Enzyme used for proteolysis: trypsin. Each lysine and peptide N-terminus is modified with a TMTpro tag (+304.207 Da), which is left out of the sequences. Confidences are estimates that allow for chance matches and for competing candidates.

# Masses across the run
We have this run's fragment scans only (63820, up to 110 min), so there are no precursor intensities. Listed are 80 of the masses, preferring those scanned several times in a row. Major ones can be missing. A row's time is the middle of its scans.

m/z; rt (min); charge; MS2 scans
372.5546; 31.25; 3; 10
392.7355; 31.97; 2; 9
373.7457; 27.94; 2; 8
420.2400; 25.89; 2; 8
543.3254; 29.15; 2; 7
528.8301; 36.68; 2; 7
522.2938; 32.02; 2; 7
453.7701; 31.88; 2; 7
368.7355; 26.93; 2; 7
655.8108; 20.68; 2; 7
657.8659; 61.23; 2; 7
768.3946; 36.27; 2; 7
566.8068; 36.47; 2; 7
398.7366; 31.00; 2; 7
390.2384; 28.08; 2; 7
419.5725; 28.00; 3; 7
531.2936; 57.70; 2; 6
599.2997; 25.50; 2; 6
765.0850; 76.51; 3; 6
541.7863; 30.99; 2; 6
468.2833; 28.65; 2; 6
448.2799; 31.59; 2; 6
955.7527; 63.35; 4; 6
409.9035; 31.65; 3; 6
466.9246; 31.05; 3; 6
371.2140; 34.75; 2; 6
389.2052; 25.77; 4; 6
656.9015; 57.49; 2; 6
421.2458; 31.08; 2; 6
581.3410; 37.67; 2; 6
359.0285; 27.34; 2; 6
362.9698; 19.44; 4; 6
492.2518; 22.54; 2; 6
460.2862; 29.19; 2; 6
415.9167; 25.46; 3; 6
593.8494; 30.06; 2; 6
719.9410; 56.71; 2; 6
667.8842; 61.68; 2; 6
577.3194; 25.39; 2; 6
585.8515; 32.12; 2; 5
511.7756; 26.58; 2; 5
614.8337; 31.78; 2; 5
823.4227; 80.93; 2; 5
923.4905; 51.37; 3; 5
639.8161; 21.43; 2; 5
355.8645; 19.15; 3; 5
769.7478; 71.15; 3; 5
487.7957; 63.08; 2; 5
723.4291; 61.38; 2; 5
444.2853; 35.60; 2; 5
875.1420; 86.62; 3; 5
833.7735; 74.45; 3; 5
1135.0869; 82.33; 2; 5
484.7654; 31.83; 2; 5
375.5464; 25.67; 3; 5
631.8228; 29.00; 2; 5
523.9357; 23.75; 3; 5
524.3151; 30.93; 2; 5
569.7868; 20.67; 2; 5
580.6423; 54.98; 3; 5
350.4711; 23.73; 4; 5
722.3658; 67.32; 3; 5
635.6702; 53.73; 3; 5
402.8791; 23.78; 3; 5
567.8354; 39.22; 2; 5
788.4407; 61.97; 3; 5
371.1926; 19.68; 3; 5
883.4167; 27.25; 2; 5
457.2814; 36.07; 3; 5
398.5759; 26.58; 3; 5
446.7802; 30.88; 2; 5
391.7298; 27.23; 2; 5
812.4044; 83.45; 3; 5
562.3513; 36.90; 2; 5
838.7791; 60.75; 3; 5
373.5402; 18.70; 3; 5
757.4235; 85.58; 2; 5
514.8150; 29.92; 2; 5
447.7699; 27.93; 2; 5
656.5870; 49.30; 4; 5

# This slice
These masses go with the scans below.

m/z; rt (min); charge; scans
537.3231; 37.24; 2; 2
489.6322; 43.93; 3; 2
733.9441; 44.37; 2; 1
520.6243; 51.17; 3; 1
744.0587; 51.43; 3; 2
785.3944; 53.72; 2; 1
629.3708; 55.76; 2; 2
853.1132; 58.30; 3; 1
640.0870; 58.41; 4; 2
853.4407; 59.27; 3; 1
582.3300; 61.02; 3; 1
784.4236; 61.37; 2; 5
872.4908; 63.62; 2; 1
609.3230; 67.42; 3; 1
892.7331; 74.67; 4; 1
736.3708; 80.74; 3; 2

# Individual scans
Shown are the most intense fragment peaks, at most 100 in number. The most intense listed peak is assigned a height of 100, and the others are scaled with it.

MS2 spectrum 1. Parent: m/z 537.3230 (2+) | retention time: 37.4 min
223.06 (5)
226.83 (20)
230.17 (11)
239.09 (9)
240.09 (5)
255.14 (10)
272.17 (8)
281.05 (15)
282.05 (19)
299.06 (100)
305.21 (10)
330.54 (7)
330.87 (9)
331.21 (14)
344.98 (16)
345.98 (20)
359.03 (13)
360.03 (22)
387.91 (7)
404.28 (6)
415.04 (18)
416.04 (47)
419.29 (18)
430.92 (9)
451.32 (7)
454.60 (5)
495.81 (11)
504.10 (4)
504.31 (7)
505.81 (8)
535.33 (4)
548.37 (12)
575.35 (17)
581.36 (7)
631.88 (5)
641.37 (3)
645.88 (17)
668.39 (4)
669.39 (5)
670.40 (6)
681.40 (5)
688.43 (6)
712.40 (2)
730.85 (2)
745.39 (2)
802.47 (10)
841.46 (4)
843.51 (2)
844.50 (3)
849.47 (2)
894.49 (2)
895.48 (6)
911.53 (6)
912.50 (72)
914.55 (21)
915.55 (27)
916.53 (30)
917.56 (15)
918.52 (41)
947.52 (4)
Putative peptide: GAAALNPR
Confidence: highly likely
Fragment ions: 255.14 = y2-17; 272.17 = y2; 305.21 = whole tag; 504.31 = b3; 575.35 = b4; 641.37 = y6; 688.43 = b5; 712.40 = y7; 802.47 = b6

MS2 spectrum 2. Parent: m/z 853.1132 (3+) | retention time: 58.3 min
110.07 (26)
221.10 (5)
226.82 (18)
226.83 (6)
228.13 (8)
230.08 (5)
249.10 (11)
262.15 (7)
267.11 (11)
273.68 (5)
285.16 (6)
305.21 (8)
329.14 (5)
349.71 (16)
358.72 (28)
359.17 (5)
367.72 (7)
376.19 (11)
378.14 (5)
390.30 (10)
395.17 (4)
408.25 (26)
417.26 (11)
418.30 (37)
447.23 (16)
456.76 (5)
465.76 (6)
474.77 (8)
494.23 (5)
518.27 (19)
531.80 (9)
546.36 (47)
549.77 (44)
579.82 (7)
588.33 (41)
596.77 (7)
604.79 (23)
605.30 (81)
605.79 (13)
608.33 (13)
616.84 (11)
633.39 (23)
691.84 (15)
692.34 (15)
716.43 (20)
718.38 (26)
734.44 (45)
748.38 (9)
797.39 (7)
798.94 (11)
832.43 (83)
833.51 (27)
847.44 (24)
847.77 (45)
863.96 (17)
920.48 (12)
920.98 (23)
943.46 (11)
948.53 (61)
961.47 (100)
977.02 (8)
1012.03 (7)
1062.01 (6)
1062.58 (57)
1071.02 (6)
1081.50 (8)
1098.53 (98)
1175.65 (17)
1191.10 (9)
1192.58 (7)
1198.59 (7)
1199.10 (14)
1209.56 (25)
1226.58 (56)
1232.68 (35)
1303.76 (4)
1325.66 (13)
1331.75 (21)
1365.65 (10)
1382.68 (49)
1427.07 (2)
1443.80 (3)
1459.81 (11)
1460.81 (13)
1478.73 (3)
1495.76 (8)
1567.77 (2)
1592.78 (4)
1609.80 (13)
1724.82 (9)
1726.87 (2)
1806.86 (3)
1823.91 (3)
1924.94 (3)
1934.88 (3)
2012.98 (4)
Putative peptide: LQSTVDNLGVQHENISAANSR
Confidence: almost certain
Fragment ions: 110.07 = Imm-H; 228.13 = int(NL); 230.08 = int(DN); 249.10 = int(HE-18); 262.15 = y2; 267.11 = int(HE); 285.16 = int(NLG); 305.21 = whole tag; 329.14 = int(VDN); 359.17 = y3-17; 376.19 = y3; 390.30 = a1; 395.17 = int(QHE); 418.30 = b1; 447.23 = y4; 494.23 = int(VQHE); 518.27 = y5; 546.36 = b2; 549.77 = y10^2+; 604.79 = y11-18^2+; 605.30 = y6; 633.39 = b3; 691.84 = y13^2+; 692.34 = y13^2+ iso1; 716.43 = b4-18; 718.38 = y7; 734.44 = b4; 748.38 = y14^2+; 798.94 = b12^2+; 832.43 = y8; 833.51 = b5; 847.44 = precursor-17^3+; 847.77 = precursor-17^3+ iso1; 920.48 = b14^2+; 920.98 = b14^2+ iso1; 943.46 = y9-18; 948.53 = b6; 961.47 = y9; 977.02 = b15^2+; 1012.03 = b16-17^2+; 1062.01 = y20-17^2+; 1062.58 = b7; 1081.50 = y10-17; 1098.53 = y10; 1175.65 = b8; 1209.56 = y11-17; 1226.58 = y11; 1232.68 = b9; 1303.76 = a10; 1325.66 = y12; 1331.75 = b10; 1365.65 = y13-17; 1382.68 = y13; 1459.81 = b11; 1460.81 = b11 iso1; 1478.73 = y14-17; 1495.76 = y14; 1592.78 = y15-17; 1609.80 = y15; 1724.82 = y16; 1806.86 = y17-17; 1924.94 = y18

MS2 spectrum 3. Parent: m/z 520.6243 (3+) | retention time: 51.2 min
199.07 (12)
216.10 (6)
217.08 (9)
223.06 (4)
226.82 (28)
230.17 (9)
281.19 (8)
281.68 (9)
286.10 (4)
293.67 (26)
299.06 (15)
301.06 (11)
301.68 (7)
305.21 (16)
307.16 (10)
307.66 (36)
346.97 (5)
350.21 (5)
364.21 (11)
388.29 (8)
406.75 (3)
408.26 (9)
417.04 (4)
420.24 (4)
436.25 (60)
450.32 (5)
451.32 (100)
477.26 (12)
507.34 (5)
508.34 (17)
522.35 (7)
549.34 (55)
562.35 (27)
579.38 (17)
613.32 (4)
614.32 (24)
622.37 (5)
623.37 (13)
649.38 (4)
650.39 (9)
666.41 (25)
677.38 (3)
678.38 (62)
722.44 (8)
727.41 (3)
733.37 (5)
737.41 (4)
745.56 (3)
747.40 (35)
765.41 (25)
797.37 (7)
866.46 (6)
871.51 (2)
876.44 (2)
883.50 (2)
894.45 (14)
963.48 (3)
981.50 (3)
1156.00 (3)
Putative peptide: MLESESQK
Confidence: almost certain
Fragment ions: 199.07 = int(ES-18); 216.10 = int(SQ); 217.08 = int(ES); 281.68 = y2-17^2+; 305.21 = whole tag; 408.26 = a1; 436.25 = b1; 451.32 = y1; 549.34 = b2; 562.35 = y2-17; 579.38 = y2; 649.38 = y3-17; 650.39 = a3; 666.41 = y3; 678.38 = b3; 737.41 = a4; 747.40 = b4-18; 765.41 = b4; 866.46 = a5; 876.44 = b5-18; 894.45 = b5; 963.48 = b6-18; 981.50 = b6

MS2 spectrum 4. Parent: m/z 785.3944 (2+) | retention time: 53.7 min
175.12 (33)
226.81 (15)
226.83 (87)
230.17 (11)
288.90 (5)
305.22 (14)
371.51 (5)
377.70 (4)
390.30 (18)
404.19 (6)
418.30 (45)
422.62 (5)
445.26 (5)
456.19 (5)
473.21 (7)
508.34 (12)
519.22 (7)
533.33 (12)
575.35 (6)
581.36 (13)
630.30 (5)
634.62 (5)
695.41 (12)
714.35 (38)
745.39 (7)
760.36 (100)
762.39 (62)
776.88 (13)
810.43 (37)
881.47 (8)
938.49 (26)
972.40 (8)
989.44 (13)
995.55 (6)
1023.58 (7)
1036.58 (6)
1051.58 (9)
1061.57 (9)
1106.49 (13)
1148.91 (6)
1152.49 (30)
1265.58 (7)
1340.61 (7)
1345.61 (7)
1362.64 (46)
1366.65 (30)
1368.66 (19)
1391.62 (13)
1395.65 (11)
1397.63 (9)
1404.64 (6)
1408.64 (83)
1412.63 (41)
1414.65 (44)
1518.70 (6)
Putative peptide: LYNDAGIS(+27.99)NDR
Confidence: highly likely
Fragment ions: 175.12 = y1; 305.22 = whole tag; 390.30 = a1; 404.19 = y3; 418.30 = b1; 519.22 = y4; 581.36 = b2; 695.41 = b3; 760.36 = y7; 776.88 = precursor-17^2+; 810.43 = b4; 881.47 = b5; 938.49 = b6; 972.40 = y9-17; 989.44 = y9; 1023.58 = a7; 1051.58 = b7; 1152.49 = y10; 1395.65 = b10

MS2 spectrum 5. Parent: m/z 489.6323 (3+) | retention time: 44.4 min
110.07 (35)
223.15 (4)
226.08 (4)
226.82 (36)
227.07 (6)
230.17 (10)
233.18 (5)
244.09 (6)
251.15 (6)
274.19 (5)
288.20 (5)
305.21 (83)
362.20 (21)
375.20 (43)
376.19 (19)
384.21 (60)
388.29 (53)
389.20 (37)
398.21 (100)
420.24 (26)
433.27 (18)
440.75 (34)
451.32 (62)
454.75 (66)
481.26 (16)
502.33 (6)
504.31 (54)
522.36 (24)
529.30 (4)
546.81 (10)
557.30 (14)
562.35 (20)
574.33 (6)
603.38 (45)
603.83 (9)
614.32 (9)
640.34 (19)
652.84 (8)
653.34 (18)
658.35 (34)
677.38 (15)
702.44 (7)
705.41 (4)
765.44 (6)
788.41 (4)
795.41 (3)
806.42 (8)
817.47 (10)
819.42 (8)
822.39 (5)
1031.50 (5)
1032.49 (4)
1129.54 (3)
Putative peptide: QAVVDQAK
Confidence: almost certain
Fragment ions: 305.21 = whole tag; 433.27 = b1; 451.32 = y1; 504.31 = b2; 522.36 = y2; 603.38 = b3; 702.44 = b4; 765.44 = y4; 817.47 = b5

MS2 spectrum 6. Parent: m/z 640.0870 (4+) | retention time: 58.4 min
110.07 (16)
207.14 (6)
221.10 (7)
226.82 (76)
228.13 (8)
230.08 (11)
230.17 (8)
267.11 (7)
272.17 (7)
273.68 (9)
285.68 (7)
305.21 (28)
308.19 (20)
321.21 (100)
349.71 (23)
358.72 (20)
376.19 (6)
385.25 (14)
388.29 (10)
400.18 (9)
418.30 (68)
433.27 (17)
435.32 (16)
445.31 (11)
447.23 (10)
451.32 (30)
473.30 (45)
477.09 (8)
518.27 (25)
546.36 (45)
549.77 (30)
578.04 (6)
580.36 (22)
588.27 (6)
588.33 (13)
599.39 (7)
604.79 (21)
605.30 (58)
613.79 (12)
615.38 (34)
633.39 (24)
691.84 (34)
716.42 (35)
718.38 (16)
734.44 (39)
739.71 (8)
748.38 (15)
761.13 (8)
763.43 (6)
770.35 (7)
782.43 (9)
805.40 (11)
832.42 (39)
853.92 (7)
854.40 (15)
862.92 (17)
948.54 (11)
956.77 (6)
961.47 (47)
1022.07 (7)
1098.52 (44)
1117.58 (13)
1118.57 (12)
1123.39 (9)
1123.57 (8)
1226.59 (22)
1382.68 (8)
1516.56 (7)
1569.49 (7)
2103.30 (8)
Same neutral mass as scan 2, at another charge and at about the same time. Shared peaks include scan 2's y8, y9, y10, y10^2+, y11, y13, y13^2+ and y14^2+.
Putative peptide: LQSTVDNLGVQHENISAANSR
Confidence: almost certain
Fragment ions: 110.07 = Imm-H; 228.13 = int(NL); 230.08 = int(DN); 267.11 = int(HE); 305.21 = whole tag; 376.19 = y3; 400.18 = int(DNLG); 418.30 = b1; 447.23 = y4; 518.27 = y5; 546.36 = b2; 549.77 = y10^2+; 588.27 = y6-17; 604.79 = y11-18^2+; 605.30 = y6; 613.79 = y11^2+; 615.38 = b3-18; 633.39 = b3; 691.84 = y13^2+; 716.42 = b4-18; 718.38 = y7; 734.44 = b4; 748.38 = y14^2+; 805.40 = y15^2+; 832.42 = y8; 854.40 = y16-17^2+; 862.92 = y16^2+; 948.54 = b6; 961.47 = y9; 1098.52 = y10; 1226.59 = y11; 1382.68 = y13

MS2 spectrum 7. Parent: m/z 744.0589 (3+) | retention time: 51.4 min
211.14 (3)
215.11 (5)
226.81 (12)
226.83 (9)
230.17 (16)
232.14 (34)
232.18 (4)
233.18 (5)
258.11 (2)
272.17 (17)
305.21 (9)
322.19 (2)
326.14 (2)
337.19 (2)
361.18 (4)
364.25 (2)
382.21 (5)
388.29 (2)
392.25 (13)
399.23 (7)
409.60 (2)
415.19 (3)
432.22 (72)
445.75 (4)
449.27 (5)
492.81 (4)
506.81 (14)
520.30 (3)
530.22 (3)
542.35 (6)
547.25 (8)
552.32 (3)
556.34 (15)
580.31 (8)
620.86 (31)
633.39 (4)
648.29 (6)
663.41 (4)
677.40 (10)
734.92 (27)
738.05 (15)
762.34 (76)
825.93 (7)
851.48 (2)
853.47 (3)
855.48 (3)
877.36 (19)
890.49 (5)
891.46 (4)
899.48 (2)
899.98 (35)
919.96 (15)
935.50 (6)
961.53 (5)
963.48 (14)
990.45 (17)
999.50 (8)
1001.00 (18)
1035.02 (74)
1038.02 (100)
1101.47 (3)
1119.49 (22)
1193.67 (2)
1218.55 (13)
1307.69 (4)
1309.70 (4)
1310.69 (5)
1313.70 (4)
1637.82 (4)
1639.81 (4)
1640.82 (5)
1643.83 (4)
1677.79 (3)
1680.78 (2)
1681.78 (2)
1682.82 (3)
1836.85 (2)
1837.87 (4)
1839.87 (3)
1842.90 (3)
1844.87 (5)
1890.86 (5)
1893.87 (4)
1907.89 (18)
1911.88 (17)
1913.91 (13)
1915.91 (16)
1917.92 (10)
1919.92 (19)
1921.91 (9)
Putative peptide: SGMKVEIDNTDAEGR
Confidence: almost certain
Fragment ions: 215.11 = y2-17; 232.14 = y2; 258.11 = int(AEG); 305.21 = whole tag; 361.18 = y3; 364.25 = a1; 392.25 = b1; 415.19 = y4-17; 432.22 = y4; 449.27 = b2; 506.81 = b4^2+; 530.22 = y5-17; 547.25 = y5; 552.32 = a3; 556.34 = b5^2+; 580.31 = b3; 620.86 = b6^2+; 648.29 = y6; 677.40 = b7^2+; 734.92 = b8^2+; 738.05 = precursor-18^3+; 762.34 = y7; 825.93 = y12^2+; 877.36 = y8; 899.98 = b11^2+; 919.96 = y14^2+; 935.50 = b12^2+; 990.45 = y9; 1101.47 = y10-18; 1119.49 = y10; 1218.55 = y11

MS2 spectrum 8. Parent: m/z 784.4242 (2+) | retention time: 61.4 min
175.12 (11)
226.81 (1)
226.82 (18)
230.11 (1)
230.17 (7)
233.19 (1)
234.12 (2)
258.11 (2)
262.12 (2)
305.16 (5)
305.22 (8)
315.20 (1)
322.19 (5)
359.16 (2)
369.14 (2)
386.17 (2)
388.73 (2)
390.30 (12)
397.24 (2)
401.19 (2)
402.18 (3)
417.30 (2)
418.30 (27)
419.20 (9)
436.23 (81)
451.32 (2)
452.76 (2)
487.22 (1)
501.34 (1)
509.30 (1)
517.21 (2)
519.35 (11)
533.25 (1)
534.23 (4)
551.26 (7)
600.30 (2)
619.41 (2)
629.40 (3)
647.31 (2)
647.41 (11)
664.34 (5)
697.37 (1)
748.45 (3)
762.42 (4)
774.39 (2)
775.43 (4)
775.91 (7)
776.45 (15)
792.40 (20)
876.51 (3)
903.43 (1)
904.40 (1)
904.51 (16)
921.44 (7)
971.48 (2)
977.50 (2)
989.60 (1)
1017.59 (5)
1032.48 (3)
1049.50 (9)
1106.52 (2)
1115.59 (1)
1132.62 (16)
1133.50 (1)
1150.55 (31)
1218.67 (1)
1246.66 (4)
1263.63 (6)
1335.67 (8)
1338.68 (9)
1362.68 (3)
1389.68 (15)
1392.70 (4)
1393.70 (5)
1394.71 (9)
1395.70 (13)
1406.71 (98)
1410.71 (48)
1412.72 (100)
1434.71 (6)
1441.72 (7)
Putative peptide: LTQEQLDNFR
Confidence: almost certain
Fragment ions: 175.12 = y1; 230.11 = int(TQ); 234.12 = int(NF-28); 258.11 = int(QE); 262.12 = int(NF); 305.16 = y2-17; 305.22 = whole tag; 322.19 = y2; 359.16 = int(TQE); 386.17 = int(QEQ); 390.30 = a1; 418.30 = b1; 419.20 = y3-17; 436.23 = y3; 487.22 = int(TQEQ); 501.34 = b2-18; 519.35 = b2; 533.25 = y4-18; 534.23 = y4-17; 551.26 = y4; 619.41 = a3; 629.40 = b3-18; 647.31 = y5-17; 647.41 = b3; 664.34 = y5; 748.45 = a4; 774.39 = y6-18; 775.91 = precursor-17^2+; 776.45 = b4; 792.40 = y6; 876.51 = a5; 903.43 = y7-18; 904.51 = b5; 921.44 = y7; 1017.59 = b6; 1032.48 = y8-17; 1049.50 = y8; 1115.59 = b7-17; 1132.62 = b7; 1150.55 = y9; 1218.67 = a8; 1246.66 = b8

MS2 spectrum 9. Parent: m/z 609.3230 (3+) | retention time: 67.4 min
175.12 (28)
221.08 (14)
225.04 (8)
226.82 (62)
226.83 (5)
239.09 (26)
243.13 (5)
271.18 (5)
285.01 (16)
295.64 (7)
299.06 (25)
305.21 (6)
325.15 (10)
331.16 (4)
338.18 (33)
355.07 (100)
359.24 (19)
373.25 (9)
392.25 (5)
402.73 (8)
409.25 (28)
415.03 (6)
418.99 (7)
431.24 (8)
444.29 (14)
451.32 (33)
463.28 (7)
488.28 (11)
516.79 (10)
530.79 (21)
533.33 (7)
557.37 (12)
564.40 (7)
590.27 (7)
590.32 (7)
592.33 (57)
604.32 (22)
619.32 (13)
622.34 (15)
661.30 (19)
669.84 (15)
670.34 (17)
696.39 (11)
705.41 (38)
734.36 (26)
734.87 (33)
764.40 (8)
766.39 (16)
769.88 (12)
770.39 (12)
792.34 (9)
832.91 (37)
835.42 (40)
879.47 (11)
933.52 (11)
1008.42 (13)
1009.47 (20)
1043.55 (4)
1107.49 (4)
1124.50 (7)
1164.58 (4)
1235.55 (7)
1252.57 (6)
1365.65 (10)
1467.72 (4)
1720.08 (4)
Putative peptide: RLQDNEFMEALR
Confidence: almost certain
Fragment ions: 175.12 = y1; 271.18 = y2-17; 305.21 = whole tag; 359.24 = y3; 409.25 = b4^2+; 488.28 = y4; 530.79 = b6^2+; 557.37 = b2-17; 604.32 = b7^2+; 619.32 = y5; 669.84 = b8^2+; 670.34 = b8^2+ iso1; 734.36 = b9^2+; 734.87 = b9^2+ iso1; 766.39 = y6; 769.88 = b10^2+; 770.39 = b10^2+ iso1; 1009.47 = y8; 1043.55 = b6-17; 1124.50 = y9; 1252.57 = y10; 1365.65 = y11; 1467.72 = b9
Probably mixed in: SAELLDTMAHDYR, 3+, precursor 609.31. Ions: 338.18 = y2; 463.28 = b2; 590.27 = y4; 592.33 = b3; 661.30 = y5; 705.41 = b4; 792.34 = y6; 933.52 = b6; 1008.42 = y8

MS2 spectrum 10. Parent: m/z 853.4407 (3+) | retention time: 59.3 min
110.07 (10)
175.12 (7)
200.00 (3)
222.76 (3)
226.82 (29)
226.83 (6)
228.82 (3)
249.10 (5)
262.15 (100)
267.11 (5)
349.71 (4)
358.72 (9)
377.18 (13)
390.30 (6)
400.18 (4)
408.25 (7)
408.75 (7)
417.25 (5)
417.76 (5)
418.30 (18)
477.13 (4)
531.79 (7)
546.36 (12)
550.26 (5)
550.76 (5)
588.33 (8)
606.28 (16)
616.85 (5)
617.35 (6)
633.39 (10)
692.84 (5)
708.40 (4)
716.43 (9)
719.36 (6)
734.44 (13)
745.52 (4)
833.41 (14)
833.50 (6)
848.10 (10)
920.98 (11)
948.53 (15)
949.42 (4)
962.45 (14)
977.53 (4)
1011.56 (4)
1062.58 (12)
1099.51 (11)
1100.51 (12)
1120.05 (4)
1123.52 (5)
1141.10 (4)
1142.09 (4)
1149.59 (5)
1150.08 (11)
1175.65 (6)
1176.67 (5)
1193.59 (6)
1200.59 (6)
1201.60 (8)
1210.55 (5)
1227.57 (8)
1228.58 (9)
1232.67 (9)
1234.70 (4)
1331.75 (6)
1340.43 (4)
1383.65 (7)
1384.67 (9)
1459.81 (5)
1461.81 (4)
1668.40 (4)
Relative to scan 6, the neutral mass is about 0.98 Da heavier. Recurring here: scan 6's b1, b2, b3, b4 and b6. Shifted by that mass: that scan's y3 to 377.18, y6 to 606.28, y7 to 719.36, y8 to 833.41, y9 to 962.45.
Putative peptide: LQSTVDNLGVQHENISAAN(+0.98)SR
Confidence: almost certain
Fragment ions: 110.07 = Imm-H; 175.12 = y1; 249.10 = int(HE-18); 262.15 = y2; 267.11 = int(HE); 377.18 = y3; 390.30 = a1; 400.18 = int(DNLG); 418.30 = b1; 546.36 = b2; 550.26 = y10^2+; 550.76 = y10^2+ iso1; 606.28 = y6; 633.39 = b3; 716.43 = b4-18; 719.36 = y7; 734.44 = b4; 833.41 = y8; 833.50 = b5; 948.53 = b6; 962.45 = y9; 1062.58 = b7; 1099.51 = y10; 1100.51 = y10 iso1; 1175.65 = b8; 1210.55 = y11-17; 1227.57 = y11; 1228.58 = y11 iso1; 1232.67 = b9; 1331.75 = b10; 1383.65 = y13; 1384.67 = y13 iso1; 1459.81 = b11

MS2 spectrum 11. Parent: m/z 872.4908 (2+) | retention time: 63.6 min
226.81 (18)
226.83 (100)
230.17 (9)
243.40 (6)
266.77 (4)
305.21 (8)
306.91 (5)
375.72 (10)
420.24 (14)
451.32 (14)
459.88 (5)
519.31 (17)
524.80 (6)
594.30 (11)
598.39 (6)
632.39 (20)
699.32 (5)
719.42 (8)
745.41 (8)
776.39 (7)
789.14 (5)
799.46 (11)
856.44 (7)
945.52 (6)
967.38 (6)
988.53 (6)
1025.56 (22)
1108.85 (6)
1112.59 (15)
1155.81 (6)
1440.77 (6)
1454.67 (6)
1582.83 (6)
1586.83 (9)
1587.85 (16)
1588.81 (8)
Putative peptide: DVISPESNFK
Confidence: almost certain
Fragment ions: 305.21 = whole tag; 420.24 = b1; 451.32 = y1; 519.31 = b2; 598.39 = y2; 632.39 = b3; 719.42 = b4; 799.46 = y4; 945.52 = b6; 1025.56 = y6; 1112.59 = y7

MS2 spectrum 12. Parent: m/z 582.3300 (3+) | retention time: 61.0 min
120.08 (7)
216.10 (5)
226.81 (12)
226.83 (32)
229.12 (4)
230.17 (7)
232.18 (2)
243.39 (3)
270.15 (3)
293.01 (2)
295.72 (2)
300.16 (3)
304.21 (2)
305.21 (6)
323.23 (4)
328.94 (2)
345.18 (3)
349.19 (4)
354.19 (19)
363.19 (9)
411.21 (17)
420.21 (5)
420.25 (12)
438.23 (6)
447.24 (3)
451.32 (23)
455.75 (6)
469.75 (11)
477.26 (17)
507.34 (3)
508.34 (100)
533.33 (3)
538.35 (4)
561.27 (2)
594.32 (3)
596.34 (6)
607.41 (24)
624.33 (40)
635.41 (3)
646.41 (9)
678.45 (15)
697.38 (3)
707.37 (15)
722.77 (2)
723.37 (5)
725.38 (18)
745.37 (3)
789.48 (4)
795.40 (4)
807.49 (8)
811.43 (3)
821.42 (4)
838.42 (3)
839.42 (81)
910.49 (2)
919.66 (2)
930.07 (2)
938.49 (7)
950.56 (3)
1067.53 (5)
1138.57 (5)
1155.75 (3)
Putative peptide: N(+0.98)GFTNVEAVGK
Confidence: almost certain
Fragment ions: 120.08 = Imm-F; 216.10 = int(TN); 229.12 = int(VE); 300.16 = int(VEA); 304.21 = y3^2+; 305.21 = whole tag; 420.25 = b1; 451.32 = y1; 477.26 = b2; 508.34 = y2; 596.34 = a3; 607.41 = y3; 624.33 = b3; 678.45 = y4; 697.38 = a4; 707.37 = b4-18; 725.38 = b4; 789.48 = y5-18; 807.49 = y5; 811.43 = a5; 821.42 = b5-18; 839.42 = b5; 938.49 = b6; 1067.53 = b7; 1138.57 = b8

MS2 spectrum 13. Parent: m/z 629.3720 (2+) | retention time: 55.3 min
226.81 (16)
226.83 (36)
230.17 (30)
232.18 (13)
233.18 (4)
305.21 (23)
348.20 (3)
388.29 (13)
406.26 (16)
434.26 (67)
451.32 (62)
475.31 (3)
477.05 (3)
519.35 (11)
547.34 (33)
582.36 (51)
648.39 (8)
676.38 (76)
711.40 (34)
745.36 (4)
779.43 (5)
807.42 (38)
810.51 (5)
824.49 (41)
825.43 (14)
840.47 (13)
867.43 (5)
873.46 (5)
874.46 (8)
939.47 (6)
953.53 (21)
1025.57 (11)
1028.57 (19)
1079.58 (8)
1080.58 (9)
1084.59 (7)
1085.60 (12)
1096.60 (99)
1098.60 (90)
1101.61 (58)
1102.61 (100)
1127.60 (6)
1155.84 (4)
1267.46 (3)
Putative peptide: unknown

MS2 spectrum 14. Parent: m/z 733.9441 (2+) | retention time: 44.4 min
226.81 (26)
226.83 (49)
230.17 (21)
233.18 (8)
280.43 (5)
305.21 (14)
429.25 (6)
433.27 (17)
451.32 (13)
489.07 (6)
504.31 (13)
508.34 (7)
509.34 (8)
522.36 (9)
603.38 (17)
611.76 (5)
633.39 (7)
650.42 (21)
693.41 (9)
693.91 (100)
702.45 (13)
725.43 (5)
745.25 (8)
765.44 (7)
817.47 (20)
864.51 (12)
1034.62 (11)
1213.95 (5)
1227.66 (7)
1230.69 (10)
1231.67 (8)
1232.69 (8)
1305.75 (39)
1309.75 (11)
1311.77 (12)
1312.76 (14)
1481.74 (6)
Same neutral mass as scan 5, at another charge and at about the same time. Recurring here: scan 5's b1, b2, b3, b4, b5, y1, y2 and y4.
Putative peptide: QAVVDQAK
Confidence: almost certain
Fragment ions: 305.21 = whole tag; 433.27 = b1; 451.32 = y1; 504.31 = b2; 522.36 = y2; 603.38 = b3; 633.39 = y3-17; 650.42 = y3; 702.45 = b4; 725.43 = precursor-17^2+; 765.44 = y4; 817.47 = b5; 864.51 = y5; 1034.62 = y7

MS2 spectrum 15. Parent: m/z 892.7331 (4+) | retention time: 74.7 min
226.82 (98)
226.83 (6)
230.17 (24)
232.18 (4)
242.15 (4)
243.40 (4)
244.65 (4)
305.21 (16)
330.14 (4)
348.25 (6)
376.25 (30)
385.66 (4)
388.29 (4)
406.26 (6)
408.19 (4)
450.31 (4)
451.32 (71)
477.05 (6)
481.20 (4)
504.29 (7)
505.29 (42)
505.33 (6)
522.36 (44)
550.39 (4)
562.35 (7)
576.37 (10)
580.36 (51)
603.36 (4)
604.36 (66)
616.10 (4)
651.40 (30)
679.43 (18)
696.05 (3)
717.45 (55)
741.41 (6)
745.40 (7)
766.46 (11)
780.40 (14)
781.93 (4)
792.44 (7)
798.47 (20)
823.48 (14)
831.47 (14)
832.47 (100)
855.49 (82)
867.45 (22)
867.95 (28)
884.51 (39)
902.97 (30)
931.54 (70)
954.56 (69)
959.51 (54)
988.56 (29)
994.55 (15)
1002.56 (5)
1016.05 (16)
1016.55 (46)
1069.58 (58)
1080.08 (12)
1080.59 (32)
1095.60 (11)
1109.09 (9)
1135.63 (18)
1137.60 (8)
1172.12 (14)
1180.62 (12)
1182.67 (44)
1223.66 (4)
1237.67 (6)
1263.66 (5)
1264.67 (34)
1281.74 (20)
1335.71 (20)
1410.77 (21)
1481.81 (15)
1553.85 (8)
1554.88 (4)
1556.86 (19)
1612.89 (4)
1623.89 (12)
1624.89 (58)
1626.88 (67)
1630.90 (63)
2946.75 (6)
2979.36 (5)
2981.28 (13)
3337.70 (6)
Putative peptide: TVNNDTLTIREGDALLQGGSLTGNGSVEK
Confidence: almost certain
Fragment ions: 305.21 = whole tag; 330.14 = int(QGGS); 406.26 = b1; 451.32 = y1; 505.33 = b2; 562.35 = y2-18; 580.36 = y2; 679.43 = y3; 766.46 = y4; 823.48 = y5; 867.45 = b13^2+; 867.95 = b13^2+ iso1; 902.97 = b14^2+; 959.51 = b15^2+; 994.55 = y7; 1016.05 = b16^2+; 1080.08 = b17^2+; 1095.60 = y8; 1137.60 = y20-18^2+; 1172.12 = b20-17^2+; 1180.62 = b20^2+; 1335.71 = y11-17

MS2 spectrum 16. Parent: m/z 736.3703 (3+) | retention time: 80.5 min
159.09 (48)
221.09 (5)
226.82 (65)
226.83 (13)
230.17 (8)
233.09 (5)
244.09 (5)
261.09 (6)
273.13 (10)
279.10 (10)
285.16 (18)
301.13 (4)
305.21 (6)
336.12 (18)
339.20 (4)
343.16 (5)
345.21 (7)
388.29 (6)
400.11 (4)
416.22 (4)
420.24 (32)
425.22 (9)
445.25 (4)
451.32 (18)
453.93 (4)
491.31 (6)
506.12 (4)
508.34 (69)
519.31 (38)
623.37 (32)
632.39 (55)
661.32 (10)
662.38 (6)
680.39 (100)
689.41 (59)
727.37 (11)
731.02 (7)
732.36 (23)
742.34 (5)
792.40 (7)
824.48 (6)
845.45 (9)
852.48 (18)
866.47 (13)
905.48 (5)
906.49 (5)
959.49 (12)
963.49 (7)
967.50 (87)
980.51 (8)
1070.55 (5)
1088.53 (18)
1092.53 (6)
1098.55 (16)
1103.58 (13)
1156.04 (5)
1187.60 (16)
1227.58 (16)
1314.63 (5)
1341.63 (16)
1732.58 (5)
Putative peptide: DVLGYDMENWGDGK
Confidence: almost certain
Fragment ions: 159.09 = Imm-W; 221.09 = int(GY); 233.09 = int(ME-28); 244.09 = int(EN); 261.09 = int(ME); 273.13 = int(NW-28); 279.10 = int(YD); 301.13 = int(NW); 305.21 = whole tag; 336.12 = int(GYD); 420.24 = b1; 425.22 = y5-17^2+; 451.32 = y1; 491.31 = a2; 508.34 = y2; 519.31 = b2; 623.37 = y3; 632.39 = b3; 662.38 = y4-18; 680.39 = y4; 689.41 = b4; 824.48 = a5; 852.48 = b5; 866.47 = y5; 963.49 = y6-17; 967.50 = b6; 980.51 = y6; 1070.55 = a7; 1092.53 = y7-17; 1098.55 = b7; 1227.58 = b8; 1341.63 = b9

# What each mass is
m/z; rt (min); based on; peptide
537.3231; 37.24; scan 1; GAAALNPR
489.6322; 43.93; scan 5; QAVVDQAK
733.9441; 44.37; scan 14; QAVVDQAK
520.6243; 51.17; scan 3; MLESESQK
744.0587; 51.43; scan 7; SGMKVEIDNTDAEGR
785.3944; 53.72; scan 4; LYNDAGIS(+27.99)NDR
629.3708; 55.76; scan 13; unassigned
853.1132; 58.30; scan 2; LQSTVDNLGVQHENISAANSR
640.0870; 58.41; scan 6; LQSTVDNLGVQHENISAANSR
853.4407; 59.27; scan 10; LQSTVDNLGVQHENISAAN(+0.98)SR
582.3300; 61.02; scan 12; N(+0.98)GFTNVEAVGK
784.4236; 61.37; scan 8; LTQEQLDNFR
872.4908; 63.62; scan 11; DVISPESNFK
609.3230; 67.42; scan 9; RLQDNEFMEALR
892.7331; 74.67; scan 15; TVNNDTLTIREGDALLQGGSLTGNGSVEK
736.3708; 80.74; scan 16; DVLGYDMENWGDGK